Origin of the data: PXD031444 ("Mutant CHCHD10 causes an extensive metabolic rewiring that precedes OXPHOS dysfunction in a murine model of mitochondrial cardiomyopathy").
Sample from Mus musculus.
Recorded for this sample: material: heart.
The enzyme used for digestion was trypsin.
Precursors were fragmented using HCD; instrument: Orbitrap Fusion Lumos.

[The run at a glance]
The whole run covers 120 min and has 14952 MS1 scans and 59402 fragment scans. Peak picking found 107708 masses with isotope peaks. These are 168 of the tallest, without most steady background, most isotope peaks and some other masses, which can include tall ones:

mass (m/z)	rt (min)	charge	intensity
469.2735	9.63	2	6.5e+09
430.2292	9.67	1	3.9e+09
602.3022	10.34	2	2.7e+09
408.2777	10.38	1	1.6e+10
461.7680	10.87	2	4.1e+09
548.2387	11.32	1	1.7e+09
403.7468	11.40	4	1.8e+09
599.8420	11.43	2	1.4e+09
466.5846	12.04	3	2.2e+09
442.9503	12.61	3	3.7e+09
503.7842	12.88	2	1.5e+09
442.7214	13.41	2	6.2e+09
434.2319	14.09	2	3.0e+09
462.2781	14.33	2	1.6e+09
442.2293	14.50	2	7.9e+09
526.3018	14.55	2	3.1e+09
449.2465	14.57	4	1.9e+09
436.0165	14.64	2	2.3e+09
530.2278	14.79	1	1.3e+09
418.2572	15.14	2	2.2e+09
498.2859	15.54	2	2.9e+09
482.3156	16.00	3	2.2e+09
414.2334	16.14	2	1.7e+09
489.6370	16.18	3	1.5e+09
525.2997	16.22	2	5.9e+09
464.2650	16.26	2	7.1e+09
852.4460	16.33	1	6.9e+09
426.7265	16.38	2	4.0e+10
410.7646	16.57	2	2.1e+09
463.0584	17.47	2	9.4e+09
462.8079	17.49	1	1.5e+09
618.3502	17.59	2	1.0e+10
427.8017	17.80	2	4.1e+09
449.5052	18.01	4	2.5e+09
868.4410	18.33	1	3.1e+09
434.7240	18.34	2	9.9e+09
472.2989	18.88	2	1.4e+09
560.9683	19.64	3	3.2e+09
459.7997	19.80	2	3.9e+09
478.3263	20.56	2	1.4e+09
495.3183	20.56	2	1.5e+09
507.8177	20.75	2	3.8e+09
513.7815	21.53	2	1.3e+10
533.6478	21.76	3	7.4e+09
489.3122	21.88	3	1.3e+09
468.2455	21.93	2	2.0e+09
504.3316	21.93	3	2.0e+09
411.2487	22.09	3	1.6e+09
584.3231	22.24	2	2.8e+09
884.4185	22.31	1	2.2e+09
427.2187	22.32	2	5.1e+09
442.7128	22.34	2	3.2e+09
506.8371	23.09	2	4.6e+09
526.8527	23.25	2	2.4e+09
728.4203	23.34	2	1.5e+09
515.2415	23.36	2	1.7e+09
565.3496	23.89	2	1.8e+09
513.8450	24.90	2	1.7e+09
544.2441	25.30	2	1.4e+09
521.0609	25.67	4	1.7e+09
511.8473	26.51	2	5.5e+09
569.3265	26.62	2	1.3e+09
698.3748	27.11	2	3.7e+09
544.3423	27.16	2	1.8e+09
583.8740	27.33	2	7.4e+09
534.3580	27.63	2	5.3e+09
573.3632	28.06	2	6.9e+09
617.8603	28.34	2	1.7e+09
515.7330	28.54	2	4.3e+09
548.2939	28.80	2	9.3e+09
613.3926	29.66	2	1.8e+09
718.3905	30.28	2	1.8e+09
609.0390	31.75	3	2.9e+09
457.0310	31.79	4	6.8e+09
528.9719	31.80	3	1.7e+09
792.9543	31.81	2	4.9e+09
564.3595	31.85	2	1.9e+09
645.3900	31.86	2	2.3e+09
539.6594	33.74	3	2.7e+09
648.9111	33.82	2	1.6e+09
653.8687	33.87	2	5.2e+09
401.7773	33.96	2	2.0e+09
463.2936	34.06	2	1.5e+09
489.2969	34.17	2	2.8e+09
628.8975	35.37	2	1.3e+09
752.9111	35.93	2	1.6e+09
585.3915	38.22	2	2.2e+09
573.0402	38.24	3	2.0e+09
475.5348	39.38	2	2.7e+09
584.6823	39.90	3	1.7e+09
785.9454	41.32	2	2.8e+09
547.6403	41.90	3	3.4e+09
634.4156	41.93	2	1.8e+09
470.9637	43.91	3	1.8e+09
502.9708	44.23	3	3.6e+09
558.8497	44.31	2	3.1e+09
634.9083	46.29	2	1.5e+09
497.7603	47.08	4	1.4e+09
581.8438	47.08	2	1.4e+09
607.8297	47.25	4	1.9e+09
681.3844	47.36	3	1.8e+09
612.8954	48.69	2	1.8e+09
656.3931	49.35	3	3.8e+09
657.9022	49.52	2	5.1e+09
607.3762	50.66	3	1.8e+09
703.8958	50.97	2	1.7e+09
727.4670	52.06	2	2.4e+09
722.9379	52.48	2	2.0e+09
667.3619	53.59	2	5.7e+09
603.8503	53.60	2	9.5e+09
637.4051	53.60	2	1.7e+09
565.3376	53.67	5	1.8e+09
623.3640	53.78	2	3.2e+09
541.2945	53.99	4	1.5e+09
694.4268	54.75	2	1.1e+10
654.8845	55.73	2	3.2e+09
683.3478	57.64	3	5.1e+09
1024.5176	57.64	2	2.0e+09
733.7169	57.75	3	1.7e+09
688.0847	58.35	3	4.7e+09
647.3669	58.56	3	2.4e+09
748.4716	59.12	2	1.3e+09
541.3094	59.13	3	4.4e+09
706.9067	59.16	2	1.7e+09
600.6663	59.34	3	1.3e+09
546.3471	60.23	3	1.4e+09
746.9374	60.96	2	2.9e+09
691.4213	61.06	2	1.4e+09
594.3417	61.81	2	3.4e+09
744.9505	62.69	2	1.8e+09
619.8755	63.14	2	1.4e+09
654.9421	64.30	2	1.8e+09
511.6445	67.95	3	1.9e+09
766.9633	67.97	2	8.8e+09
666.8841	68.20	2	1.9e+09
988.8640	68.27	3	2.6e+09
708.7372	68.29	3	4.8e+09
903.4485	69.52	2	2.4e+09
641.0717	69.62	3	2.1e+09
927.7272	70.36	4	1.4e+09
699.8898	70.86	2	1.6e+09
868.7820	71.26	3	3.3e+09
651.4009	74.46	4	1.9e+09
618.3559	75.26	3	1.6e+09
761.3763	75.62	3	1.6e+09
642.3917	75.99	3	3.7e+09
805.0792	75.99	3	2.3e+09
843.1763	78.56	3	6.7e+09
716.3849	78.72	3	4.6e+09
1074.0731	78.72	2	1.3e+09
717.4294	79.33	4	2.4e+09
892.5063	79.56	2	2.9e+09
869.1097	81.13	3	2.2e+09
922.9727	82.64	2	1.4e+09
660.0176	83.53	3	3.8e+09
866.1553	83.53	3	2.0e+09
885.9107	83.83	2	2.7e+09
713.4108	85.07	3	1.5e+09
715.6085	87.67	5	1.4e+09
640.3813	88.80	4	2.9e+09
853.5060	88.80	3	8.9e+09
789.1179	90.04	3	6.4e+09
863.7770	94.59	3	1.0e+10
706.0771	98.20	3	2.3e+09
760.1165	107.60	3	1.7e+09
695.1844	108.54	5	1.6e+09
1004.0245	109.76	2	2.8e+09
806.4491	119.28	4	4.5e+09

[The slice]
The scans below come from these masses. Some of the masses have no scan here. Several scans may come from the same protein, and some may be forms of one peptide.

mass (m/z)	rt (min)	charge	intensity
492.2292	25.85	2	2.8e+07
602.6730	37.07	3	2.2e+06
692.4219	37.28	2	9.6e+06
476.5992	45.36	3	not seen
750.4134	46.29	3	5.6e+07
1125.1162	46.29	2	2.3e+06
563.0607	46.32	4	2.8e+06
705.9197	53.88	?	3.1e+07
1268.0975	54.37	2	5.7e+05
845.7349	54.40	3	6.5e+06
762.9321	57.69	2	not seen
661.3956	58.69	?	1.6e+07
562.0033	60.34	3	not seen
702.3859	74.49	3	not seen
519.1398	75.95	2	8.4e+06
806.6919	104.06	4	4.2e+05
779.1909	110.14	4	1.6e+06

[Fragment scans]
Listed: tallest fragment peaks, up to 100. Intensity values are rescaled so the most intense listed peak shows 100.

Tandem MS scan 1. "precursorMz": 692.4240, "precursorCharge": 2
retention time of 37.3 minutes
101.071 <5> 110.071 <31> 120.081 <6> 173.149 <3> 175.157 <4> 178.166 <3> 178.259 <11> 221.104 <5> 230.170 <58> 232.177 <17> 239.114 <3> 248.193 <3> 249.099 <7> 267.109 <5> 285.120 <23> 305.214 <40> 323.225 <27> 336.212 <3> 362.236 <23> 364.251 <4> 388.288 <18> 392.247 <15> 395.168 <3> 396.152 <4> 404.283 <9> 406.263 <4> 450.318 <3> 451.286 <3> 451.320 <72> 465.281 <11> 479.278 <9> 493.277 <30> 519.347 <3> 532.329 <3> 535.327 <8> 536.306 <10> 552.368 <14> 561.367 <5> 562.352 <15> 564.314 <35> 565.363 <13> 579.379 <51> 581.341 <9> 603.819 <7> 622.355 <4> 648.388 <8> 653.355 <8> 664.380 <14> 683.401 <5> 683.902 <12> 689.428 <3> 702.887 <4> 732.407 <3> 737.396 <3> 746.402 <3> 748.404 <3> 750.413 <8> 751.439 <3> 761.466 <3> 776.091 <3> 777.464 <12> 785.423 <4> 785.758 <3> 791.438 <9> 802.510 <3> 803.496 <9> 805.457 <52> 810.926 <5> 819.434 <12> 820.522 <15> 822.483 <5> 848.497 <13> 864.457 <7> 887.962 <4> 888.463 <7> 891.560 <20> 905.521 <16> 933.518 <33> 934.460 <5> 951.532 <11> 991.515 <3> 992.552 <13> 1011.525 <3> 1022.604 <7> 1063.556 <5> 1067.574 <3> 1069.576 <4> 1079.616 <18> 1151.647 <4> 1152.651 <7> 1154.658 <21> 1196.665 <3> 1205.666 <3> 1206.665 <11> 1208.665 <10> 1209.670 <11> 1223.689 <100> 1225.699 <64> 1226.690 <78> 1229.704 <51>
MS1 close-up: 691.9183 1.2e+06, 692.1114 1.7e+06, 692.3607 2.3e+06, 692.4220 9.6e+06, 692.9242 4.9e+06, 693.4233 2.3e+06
ID: [TMTpro]-GMAQIQK[TMTpro], high, 90%
Identified fragments: {"y1": 451.320, "y2": 579.379, "y4": 820.522, "y5": 891.560, "y6": 1022.604, "b1": 362.236, "b2": 493.277, "b3": 564.314, "b5": 805.457, "b6": 933.518, "y2-H2O": 561.367, "y2-NH3": 562.352, "y4-H2O": 802.510, "y4-NH3": 803.496, "a2": 465.281, "a5": 777.464, "prec-NH3^2": 683.902, "Q immonium": 101.071, "intact tag": 305.214}
Probable second peptide in the scan: [TMTpro]-SSGPWNK[TMTpro], charge 2, m/z 692.40; its peaks: b2 479.278, y2 565.363, y3 751.439, b5 819.434, y4 848.497, y5 905.521, y6 992.552

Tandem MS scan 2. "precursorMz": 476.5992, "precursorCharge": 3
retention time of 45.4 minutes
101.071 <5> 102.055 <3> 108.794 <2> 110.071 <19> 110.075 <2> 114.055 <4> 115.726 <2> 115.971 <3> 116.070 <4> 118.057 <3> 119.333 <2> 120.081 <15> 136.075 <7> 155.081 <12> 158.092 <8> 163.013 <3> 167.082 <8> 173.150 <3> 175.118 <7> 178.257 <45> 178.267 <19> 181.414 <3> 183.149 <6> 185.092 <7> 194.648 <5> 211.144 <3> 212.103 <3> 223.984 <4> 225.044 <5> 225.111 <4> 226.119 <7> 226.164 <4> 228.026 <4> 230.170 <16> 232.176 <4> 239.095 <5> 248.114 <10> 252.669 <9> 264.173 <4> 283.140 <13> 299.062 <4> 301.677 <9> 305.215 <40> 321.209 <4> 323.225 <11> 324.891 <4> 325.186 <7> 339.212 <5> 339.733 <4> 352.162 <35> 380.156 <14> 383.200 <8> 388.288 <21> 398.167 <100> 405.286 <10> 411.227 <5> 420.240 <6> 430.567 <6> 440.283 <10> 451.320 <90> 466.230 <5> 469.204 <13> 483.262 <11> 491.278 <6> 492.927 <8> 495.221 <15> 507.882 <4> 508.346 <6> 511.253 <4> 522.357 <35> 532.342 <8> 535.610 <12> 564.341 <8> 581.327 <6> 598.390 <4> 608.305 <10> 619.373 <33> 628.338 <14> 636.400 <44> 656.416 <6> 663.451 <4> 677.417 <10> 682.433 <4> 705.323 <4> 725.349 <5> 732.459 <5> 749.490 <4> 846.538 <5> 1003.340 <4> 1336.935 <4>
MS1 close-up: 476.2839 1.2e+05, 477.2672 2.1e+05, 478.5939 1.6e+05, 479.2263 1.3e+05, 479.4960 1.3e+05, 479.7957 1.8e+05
ID: [Acetyl]-AAPGAGDPLNAK[TMTpro], very high, 99%
Identified fragments: {"y1": 451.320, "y1^2": 226.164, "y2": 522.357, "y3": 636.400, "y4": 749.490, "y5": 846.538, "b1": 114.055, "b2": 185.092, "y3-NH3": 619.373, "y4-NH3": 732.459, "b2-H2O": 167.082, "int. APG": 226.119, "int. PGAG": 283.140, "int. PLN": 325.186, "int. PGAGD": 398.167, "int. PGAGDP": 495.221, "intact tag": 305.215}

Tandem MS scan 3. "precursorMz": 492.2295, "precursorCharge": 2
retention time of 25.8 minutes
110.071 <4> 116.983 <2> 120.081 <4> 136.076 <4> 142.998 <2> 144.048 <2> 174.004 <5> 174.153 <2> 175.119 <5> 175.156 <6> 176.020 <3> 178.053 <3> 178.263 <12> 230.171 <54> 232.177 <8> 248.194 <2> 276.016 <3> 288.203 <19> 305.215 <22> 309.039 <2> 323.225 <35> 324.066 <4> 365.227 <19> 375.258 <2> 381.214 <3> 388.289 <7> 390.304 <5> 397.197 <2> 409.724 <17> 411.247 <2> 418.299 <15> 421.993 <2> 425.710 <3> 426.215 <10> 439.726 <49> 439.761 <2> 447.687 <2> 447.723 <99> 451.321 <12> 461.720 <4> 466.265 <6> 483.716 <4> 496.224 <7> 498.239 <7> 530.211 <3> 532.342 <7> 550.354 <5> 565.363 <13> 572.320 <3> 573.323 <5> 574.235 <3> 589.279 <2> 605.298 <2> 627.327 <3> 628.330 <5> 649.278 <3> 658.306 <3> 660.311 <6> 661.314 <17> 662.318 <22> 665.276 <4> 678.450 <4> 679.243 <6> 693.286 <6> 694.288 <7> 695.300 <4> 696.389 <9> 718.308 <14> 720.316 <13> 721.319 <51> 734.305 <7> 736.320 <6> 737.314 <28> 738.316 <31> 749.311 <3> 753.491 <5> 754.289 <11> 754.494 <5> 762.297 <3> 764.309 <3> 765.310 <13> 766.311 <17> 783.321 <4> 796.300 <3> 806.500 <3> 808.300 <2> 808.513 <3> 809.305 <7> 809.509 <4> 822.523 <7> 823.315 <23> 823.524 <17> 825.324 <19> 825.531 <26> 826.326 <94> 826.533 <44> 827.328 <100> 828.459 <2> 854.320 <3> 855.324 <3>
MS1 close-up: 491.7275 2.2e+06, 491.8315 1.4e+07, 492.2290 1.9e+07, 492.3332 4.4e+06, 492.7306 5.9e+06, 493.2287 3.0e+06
ID: no peptide assigned

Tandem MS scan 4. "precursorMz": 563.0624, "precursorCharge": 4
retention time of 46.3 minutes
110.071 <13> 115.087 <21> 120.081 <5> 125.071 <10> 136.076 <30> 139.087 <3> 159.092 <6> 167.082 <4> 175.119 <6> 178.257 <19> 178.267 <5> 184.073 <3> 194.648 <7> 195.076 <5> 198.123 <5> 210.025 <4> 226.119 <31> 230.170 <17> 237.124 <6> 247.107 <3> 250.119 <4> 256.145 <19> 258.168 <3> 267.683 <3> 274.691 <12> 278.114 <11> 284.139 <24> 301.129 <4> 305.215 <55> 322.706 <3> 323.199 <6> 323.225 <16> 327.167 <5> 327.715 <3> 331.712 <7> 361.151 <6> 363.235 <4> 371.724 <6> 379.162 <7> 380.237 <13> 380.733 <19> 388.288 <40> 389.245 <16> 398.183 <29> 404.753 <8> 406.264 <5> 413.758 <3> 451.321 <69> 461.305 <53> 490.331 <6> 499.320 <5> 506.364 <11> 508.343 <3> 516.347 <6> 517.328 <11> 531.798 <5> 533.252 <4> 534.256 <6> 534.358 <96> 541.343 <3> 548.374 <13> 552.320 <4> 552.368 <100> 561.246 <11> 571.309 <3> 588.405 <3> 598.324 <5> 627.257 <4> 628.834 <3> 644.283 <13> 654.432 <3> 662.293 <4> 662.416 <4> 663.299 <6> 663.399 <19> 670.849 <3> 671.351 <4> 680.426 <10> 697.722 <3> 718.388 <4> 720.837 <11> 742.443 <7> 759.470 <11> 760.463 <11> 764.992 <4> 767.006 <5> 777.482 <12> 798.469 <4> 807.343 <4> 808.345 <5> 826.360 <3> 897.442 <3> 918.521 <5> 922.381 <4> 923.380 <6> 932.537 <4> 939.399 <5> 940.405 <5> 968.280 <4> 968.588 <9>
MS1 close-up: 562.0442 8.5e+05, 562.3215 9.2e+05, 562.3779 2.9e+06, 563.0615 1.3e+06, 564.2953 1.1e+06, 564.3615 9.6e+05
ID: TK[TMTpro]PWNYTYNPQTK[TMTpro], very high, 99%
Identified fragments: {"y1": 451.321, "y2": 552.368, "y3": 680.426, "y4": 777.482, "y4^2": 389.245, "b2": 534.358, "b2^2": 267.683, "b7^2": 598.324, "y3-H2O": 662.416, "y3-NH3": 663.399, "y3-H2O^2": 331.712, "y4-H2O": 759.470, "y4-H2O^2": 380.237, "y4-NH3^2": 380.733, "b2-H2O": 516.347, "b2-NH3": 517.328, "b8-H2O^2": 670.849, "b8-NH3^2": 671.351, "a2": 506.364, "int. PQ-CO": 198.123, "int. PQ": 226.119, "int. NY-CO": 250.119, "int. PW-CO": 256.145, "int. NY": 278.114, "int. PW": 284.139, "int. WN": 301.129, "int. PQT": 327.167, "int. NYT-H2O": 361.151, "int. NYT": 379.162, "int. PWN": 398.183, "int. PWNY": 561.246, "int. PWNYT": 662.293, "Y immonium": 136.076, "W immonium": 159.092, "intact tag": 305.215}

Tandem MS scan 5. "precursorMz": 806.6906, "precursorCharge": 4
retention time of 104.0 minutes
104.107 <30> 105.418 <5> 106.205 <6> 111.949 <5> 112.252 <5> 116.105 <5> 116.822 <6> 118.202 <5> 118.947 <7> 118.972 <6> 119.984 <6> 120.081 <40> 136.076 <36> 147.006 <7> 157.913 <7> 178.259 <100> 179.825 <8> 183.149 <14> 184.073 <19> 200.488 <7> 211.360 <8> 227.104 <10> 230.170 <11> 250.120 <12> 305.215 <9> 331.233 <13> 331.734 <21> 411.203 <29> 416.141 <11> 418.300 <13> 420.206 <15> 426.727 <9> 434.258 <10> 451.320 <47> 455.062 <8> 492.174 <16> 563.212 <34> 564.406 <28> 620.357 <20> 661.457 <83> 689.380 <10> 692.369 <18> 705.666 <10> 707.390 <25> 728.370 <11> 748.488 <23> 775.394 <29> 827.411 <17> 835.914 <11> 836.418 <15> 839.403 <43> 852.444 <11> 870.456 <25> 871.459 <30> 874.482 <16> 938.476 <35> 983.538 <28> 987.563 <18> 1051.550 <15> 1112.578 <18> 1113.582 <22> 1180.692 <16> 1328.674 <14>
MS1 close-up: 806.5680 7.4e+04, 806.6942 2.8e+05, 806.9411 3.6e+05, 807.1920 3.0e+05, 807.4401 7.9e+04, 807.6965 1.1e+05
ID: [TMTpro]-ESVSYLESQQNTFLIPTSFSPLK[TMTpro], very high, 99%
Identified fragments: {"y1": 451.320, "y2": 564.406, "y3": 661.457, "y3^2": 331.233, "y4": 748.488, "y8": 1180.692, "b1": 434.258, "b3": 620.357, "b4": 707.390, "b5": 870.456, "b6": 983.538, "b7": 1112.578, "b4-H2O": 689.380, "b5-H2O": 852.444, "F immonium": 120.081, "Y immonium": 136.076, "intact tag": 305.215, "b7 iso1": 1113.582}

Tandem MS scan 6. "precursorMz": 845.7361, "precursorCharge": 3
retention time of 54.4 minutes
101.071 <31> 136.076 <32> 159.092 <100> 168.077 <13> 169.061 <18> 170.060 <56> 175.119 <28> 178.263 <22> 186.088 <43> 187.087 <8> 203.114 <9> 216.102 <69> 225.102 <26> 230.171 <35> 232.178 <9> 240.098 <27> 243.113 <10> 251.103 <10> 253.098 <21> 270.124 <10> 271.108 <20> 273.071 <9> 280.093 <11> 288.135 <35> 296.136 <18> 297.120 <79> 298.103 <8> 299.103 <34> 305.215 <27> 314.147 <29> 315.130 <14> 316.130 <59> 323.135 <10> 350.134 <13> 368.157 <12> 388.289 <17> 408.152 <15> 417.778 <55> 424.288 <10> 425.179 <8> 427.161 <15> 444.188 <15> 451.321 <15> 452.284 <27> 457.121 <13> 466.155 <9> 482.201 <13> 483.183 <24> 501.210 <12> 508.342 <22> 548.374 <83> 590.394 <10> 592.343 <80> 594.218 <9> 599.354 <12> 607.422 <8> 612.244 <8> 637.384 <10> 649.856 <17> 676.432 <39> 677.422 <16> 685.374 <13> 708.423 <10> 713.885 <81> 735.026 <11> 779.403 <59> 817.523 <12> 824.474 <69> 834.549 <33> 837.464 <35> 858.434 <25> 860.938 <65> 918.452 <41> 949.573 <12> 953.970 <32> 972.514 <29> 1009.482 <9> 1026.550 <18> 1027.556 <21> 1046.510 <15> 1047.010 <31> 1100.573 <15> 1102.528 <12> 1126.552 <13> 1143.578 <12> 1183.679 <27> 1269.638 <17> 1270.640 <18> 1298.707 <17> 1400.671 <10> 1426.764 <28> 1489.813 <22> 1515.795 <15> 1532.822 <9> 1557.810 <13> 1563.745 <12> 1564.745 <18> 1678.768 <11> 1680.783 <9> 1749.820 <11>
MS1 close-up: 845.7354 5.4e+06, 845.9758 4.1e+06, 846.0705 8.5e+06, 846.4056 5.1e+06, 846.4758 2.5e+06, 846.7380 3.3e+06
ID: WEQGQADYMGADSFDNIK[TMTpro]R, very high, 99%
Identified fragments: {"y1": 175.119, "y2": 607.422, "y4": 834.549, "y4^2": 417.778, "y5": 949.573, "y7": 1183.679, "y7^2": 592.343, "y8": 1298.707, "y8^2": 649.856, "y9^2": 685.374, "y10": 1426.764, "y10^2": 713.885, "y11": 1557.810, "y11^2": 779.403, "y12^2": 860.938, "y13^2": 918.452, "y14^2": 953.970, "y16^2": 1046.510, "b2": 316.130, "b3": 444.188, "b4": 501.210, "y2-NH3": 590.394, "y4-NH3": 817.523, "y15-NH3^2": 1009.482, "b3-NH3": 427.161, "b5-NH3": 612.244, "a2": 288.135, "int. EQG-H2O": 297.120, "int. QGQ": 314.147, "int. EQG": 315.130, "int. ADY": 350.134, "Q immonium": 101.071, "Y immonium": 136.076, "W immonium": 159.092, "intact tag": 305.215, "y16^2 iso1": 1047.010}

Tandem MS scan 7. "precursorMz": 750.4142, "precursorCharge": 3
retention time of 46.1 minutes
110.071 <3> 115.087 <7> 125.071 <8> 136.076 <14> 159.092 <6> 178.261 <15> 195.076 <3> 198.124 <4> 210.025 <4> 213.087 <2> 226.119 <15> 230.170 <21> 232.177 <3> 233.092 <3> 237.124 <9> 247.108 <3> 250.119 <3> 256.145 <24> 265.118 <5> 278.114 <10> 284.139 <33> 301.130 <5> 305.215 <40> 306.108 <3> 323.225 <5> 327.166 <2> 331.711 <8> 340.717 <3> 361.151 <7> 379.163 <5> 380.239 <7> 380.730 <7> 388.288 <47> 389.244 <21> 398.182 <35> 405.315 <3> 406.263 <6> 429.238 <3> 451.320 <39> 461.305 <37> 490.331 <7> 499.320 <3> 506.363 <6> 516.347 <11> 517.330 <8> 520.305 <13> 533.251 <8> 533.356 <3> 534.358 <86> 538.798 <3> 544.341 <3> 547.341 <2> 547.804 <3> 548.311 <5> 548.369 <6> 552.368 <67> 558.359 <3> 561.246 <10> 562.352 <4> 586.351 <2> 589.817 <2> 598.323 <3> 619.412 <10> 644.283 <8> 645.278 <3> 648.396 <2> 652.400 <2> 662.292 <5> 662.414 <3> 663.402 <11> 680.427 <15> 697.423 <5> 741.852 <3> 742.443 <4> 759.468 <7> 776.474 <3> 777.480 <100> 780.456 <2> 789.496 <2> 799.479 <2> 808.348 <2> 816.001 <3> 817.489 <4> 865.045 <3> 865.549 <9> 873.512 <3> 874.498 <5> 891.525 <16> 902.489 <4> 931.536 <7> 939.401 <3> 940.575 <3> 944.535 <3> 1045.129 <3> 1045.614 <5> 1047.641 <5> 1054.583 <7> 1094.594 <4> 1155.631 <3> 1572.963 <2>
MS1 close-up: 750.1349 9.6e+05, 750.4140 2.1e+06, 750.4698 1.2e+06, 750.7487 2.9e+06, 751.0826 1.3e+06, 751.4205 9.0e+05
Same neutral mass as scan 4, in a different charge state and at about the same time. The peaks in common include that scan's b2, b7^2, y1, y2, y3, y4 and y4^2.
ID: TK[TMTpro]PWNYTYNPQTK[TMTpro], very high, 99%
Identified fragments: {"y1": 451.320, "y2": 552.368, "y3": 680.427, "y3^2": 340.717, "y4": 777.480, "y4^2": 389.244, "y5": 891.525, "y6": 1054.583, "y7": 1155.631, "b2": 534.358, "b4": 817.489, "b5": 931.536, "b6": 1094.594, "b6^2": 547.804, "b7^2": 598.323, "y3-H2O": 662.414, "y3-NH3": 663.402, "y3-H2O^2": 331.711, "y4-H2O": 759.468, "y4-H2O^2": 380.239, "y4-NH3^2": 380.730, "y5-H2O": 873.512, "y5-NH3": 874.498, "b2-H2O": 516.347, "b2-NH3": 517.330, "b4-H2O": 799.479, "b6-H2O^2": 538.798, "b7-NH3^2": 589.817, "a2": 506.363, "a4": 789.496, "int. PQ-CO": 198.124, "int. PQ": 226.119, "int. YT-CO": 237.124, "int. YT-H2O": 247.108, "int. NY-CO": 250.119, "int. PW-CO": 256.145, "int. YT": 265.118, "int. NY": 278.114, "int. PW": 284.139, "int. WN": 301.130, "int. PQT": 327.166, "int. NYT-H2O": 361.151, "int. NYT": 379.163, "int. PWN": 398.182, "int. PWNY": 561.246, "int. PWNYT": 662.292, "Y immonium": 136.076, "W immonium": 159.092, "intact tag": 305.215}

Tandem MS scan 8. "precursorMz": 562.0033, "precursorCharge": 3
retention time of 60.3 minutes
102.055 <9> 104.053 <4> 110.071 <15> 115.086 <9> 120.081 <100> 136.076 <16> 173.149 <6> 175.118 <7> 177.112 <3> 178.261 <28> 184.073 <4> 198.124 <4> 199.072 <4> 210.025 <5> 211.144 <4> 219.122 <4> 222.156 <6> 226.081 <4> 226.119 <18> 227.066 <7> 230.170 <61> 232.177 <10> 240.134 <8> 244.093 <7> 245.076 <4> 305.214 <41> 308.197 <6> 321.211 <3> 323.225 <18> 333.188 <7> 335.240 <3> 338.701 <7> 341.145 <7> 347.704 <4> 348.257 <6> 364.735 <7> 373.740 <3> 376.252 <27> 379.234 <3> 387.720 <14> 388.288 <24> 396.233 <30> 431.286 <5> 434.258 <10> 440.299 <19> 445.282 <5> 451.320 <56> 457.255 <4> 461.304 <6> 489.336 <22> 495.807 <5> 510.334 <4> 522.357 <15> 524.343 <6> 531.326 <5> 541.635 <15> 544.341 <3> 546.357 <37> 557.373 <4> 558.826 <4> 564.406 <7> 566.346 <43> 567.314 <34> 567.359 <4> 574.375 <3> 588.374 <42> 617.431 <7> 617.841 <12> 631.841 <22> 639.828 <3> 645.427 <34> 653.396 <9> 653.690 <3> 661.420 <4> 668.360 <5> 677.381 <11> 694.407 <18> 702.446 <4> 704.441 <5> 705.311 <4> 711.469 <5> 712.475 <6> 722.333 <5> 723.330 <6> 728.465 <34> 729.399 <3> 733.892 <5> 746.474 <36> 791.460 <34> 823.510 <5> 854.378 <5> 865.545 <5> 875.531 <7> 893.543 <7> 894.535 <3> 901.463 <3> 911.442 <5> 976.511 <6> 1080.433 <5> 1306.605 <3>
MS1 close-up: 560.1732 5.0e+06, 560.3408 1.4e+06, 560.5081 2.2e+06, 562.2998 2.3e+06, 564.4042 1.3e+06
ID: [TMTpro]-AIGVTFPQDK[TMTpro], very high, 99%
Identified fragments: {"y1": 451.320, "y2": 566.346, "y3": 694.407, "y3^2": 347.704, "y4": 791.460, "y4^2": 396.233, "b1": 376.252, "b2": 489.336, "b3": 546.357, "b4": 645.427, "b5": 746.474, "b6": 893.543, "y3-NH3": 677.381, "y3-H2O^2": 338.701, "y4-NH3^2": 387.720, "b5-H2O": 728.465, "b6-H2O": 875.531, "a1": 348.257, "a4": 617.431, "a6": 865.545, "int. PQ-CO": 198.124, "int. PQ": 226.119, "int. QD": 244.093, "int. PQD": 341.145, "F immonium": 120.081, "intact tag": 305.214}

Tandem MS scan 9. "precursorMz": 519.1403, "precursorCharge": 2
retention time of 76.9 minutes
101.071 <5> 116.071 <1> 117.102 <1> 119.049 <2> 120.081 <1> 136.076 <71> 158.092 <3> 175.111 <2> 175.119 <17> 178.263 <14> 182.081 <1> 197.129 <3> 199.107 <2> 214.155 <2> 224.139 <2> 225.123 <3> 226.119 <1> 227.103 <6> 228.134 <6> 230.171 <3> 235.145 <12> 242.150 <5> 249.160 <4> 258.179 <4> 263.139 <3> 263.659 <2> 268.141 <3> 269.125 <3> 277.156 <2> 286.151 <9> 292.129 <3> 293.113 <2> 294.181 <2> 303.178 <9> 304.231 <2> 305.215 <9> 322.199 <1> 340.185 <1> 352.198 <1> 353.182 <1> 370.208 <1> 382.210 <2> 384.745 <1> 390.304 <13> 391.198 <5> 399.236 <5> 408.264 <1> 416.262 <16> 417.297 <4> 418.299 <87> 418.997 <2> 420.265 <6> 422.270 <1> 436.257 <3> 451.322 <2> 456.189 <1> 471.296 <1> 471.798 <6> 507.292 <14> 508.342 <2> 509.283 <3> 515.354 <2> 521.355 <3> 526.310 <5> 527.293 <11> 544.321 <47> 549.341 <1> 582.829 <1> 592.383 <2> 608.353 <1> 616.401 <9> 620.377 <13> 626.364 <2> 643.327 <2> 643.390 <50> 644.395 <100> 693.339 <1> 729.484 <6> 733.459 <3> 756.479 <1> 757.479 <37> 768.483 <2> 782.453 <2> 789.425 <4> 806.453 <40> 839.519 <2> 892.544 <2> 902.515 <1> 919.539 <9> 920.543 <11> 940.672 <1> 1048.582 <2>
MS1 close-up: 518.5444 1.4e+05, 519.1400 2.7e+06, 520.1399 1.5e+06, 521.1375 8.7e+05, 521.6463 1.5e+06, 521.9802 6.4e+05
ID: no reliable match

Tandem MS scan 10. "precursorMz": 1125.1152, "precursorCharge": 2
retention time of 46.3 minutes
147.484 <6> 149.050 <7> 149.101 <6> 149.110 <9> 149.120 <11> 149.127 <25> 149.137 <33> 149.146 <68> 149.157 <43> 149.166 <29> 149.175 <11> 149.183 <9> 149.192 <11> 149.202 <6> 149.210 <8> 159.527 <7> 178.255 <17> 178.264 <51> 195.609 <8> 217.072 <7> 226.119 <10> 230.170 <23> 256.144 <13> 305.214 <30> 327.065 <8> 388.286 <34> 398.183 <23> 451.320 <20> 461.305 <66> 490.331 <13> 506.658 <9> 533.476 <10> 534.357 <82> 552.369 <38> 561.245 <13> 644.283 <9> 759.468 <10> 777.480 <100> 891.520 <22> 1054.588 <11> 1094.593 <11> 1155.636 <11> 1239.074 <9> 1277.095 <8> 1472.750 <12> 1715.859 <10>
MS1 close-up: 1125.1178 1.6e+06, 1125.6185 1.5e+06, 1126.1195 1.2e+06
Same neutral mass as scan 4, at another charge and at about the same time. Shared peaks include that scan's b2, y1, y2 and y4.
ID: TK[TMTpro]PWNYTYNPQTK[TMTpro], very high, 99%
Identified fragments: {"y1": 451.320, "y2": 552.369, "y4": 777.480, "y5": 891.520, "y6": 1054.588, "y7": 1155.636, "y11": 1715.859, "b2": 534.357, "b6": 1094.593, "b9": 1472.750, "y4-H2O": 759.468, "int. PWN": 398.183, "int. PWNY": 561.245, "intact tag": 305.214}

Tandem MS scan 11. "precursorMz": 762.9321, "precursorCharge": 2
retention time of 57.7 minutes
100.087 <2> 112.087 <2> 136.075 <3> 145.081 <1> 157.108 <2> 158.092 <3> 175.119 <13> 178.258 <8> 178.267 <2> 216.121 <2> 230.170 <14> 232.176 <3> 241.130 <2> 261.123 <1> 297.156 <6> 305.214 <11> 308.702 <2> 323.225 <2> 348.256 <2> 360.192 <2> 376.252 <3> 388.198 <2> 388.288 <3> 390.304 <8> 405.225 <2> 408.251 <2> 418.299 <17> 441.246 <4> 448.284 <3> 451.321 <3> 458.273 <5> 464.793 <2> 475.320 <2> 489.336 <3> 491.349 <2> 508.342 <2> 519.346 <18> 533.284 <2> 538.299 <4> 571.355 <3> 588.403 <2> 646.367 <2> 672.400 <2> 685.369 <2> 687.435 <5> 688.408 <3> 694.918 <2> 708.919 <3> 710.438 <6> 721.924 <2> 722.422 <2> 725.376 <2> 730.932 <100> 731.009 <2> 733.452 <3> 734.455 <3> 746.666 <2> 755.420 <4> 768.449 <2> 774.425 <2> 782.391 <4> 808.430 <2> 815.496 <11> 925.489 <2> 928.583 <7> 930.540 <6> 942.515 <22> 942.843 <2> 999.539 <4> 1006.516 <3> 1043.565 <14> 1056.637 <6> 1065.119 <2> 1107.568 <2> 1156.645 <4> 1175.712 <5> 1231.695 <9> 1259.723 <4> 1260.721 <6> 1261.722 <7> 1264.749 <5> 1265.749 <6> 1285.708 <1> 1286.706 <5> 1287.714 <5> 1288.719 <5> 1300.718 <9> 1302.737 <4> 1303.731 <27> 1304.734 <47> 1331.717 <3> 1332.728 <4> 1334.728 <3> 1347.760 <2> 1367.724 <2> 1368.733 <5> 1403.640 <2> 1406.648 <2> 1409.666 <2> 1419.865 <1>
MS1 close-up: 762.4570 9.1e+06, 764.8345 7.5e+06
ID: [TMTpro]-LTPAQLQFM[Oxidation]R, very high, 99%
Identified fragments: {"y1": 175.119, "y8": 1006.516, "y9": 1107.568, "b1": 418.299, "b2": 519.346, "b4": 687.435, "b5": 815.496, "b6": 928.583, "b7": 1056.637, "y1-H2O": 157.108, "y1-NH3": 158.092, "y3-CH4SO": 405.225, "y4-CH4SO": 533.284, "y5-CH4SO": 646.367, "y6-CH4SO": 774.425, "y8-CH4SO": 942.515, "y9-CH4SO": 1043.565, "b9-H2O": 1332.728, "a1": 390.304, "a2": 491.349, "a3": 588.403, "prec-CH4SO^2": 730.932, "R-NH3 immonium": 112.087, "intact tag": 305.214}

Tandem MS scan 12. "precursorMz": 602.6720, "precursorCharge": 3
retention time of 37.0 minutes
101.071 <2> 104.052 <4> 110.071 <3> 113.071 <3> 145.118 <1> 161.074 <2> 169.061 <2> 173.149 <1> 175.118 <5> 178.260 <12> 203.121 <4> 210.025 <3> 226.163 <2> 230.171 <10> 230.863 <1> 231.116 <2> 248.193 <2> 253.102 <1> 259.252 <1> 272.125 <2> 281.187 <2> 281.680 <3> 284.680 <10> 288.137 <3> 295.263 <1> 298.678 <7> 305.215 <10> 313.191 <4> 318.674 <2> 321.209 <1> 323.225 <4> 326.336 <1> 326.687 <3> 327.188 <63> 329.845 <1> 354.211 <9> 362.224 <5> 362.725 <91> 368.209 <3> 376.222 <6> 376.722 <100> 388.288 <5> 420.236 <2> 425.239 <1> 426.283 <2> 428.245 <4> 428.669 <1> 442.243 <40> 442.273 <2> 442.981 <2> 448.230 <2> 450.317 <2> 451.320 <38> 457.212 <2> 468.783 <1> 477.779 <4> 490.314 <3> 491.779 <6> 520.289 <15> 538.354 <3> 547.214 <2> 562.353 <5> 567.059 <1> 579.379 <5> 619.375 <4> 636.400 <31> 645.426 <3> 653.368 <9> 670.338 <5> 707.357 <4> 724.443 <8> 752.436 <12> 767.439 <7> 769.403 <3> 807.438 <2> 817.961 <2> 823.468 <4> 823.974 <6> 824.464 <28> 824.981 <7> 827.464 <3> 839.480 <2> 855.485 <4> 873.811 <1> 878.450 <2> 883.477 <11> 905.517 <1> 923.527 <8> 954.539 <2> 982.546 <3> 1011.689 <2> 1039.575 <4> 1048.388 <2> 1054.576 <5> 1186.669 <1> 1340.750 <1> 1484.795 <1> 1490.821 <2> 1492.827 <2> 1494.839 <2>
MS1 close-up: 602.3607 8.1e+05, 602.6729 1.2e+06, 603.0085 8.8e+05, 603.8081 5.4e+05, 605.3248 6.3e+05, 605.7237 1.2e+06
ID: none found

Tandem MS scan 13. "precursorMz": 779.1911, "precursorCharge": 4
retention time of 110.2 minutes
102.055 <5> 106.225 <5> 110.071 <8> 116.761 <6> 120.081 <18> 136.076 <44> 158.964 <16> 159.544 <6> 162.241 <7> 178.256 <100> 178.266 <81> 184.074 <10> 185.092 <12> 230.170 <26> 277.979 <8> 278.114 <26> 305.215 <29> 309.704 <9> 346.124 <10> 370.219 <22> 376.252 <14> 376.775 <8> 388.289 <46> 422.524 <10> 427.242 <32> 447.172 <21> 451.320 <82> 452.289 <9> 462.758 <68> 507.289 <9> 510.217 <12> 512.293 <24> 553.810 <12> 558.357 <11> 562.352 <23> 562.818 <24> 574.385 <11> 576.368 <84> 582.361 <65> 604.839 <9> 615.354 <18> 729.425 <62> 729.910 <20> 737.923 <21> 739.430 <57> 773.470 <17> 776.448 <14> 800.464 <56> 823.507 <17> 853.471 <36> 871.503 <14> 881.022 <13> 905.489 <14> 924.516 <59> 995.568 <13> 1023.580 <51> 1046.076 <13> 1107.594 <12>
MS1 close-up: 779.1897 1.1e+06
ID: [TMTpro]-ASLYNAVTTEDVEK[TMTpro]LAAFMK[TMTpro], very high, 99%
Identified fragments: {"y1": 451.320, "y2": 582.361, "y3": 729.425, "y4": 800.464, "y5": 871.503, "y8^2": 773.470, "y12^2": 995.568, "b1": 376.252, "b3": 576.368, "b4": 739.430, "b5": 853.471, "b6": 924.516, "b7": 1023.580, "b3-H2O": 558.357, "b8-NH3": 1107.594, "int. YN": 278.114, "int. TED": 346.124, "int. TTED": 447.172, "int. EK[TMTpro]": 562.352, "int. DVEK[TMTpro]": 776.448, "E immonium": 102.055, "F immonium": 120.081, "Y immonium": 136.076, "intact tag": 305.215}

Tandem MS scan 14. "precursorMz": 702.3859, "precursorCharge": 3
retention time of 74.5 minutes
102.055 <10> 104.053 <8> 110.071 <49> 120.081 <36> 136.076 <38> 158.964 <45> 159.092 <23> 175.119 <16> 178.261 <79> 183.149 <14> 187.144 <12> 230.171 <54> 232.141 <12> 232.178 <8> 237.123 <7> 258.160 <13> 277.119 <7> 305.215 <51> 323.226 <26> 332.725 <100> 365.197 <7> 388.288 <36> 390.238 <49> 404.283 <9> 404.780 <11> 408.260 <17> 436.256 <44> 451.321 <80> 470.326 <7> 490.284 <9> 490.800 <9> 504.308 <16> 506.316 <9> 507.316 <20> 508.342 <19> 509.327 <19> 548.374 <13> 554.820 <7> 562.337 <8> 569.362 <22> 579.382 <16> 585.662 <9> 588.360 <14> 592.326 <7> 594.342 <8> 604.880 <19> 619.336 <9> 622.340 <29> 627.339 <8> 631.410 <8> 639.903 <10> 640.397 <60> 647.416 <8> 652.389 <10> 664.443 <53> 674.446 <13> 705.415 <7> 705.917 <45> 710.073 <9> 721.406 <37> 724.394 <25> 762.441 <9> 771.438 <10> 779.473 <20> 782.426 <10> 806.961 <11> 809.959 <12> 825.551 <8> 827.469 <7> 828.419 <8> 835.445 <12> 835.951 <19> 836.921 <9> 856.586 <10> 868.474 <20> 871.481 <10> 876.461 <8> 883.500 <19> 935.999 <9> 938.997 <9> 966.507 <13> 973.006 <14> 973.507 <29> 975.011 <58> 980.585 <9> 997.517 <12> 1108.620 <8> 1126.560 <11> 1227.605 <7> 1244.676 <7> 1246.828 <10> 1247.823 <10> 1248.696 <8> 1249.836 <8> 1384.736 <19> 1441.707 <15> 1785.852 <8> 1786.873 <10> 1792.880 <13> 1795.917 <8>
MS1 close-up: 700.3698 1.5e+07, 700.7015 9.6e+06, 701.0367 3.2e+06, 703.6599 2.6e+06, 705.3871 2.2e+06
ID: [TMTpro]-MWVFEETVN[Deamidated]GRK[TMTpro], very high, 99%
Identified fragments: {"y1": 451.321, "y3": 664.443, "y3^2": 332.725, "y4": 779.473, "y4^2": 390.238, "y7": 1108.620, "y7^2": 554.820, "y8^2": 619.336, "y9": 1384.736, "y11^2": 835.445, "b1": 436.256, "b2": 622.340, "b3": 721.406, "b4": 868.474, "b5": 997.517, "b6": 1126.560, "b7": 1227.605, "b9": 1441.707, "y3-NH3": 647.416, "y4-NH3": 762.441, "a1": 408.260, "a2": 594.342, "E immonium": 102.055, "M immonium": 104.053, "F immonium": 120.081, "W immonium": 159.092, "intact tag": 305.215, "y11^2 iso1": 835.951}

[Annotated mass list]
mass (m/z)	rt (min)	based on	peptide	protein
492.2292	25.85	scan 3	no label	-
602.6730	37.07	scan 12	no label	-
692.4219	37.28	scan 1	[TMTpro]-GMAQIQK[TMTpro]	Dhdh
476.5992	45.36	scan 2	[Acetyl]-AAPGAGDPLNAK[TMTpro]	Coa3
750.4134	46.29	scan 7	TK[TMTpro]PWNYTYNPQTK[TMTpro]	Gyg1
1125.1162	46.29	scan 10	TK[TMTpro]PWNYTYNPQTK[TMTpro]	Gyg1
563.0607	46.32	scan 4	TK[TMTpro]PWNYTYNPQTK[TMTpro]	Gyg1
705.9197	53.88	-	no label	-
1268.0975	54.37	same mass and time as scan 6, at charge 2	WEQGQADYMGADSFDNIK[TMTpro]R	Gyg1
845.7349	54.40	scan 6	WEQGQADYMGADSFDNIK[TMTpro]R	Gyg1
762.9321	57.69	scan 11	[TMTpro]-LTPAQLQFM[Oxidation]R	Coa3
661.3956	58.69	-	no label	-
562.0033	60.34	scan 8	[TMTpro]-AIGVTFPQDK[TMTpro]	Dhdh
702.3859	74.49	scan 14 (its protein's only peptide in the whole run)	[TMTpro]-MWVFEETVN[Deamidated]GRK[TMTpro]	Gpd1l (rests on one peptide)
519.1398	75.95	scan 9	no label	-
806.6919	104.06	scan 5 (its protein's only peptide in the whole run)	[TMTpro]-ESVSYLESQQNTFLIPTSFSPLK[TMTpro]	Nipsnap3b (rests on one peptide)
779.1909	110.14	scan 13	[TMTpro]-ASLYNAVTTEDVEK[TMTpro]LAAFMK[TMTpro]	Psat1

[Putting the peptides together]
- Scans 1 and 8: 2 peptides of Trans-1,2-dihydrobenzene-1,2-diol dehydrogenase (Dhdh, Q9DBB8). These scans cover residues 245-251 and 323-332 of its 333 residues.
- Scans 2 and 11: 2 peptides of Cytochrome c oxidase assembly factor 3 homolog, mitochondrial (Coa3, Q9D2R6). These scans cover residues 2-13 and 30-39 of its 108 residues.
- Scans 4, 6, 7 and 10: 2 peptides of Glycogenin-1 (Gyg1, Q9R062). These scans cover residues 217-229 and 308-326 of its 333 residues.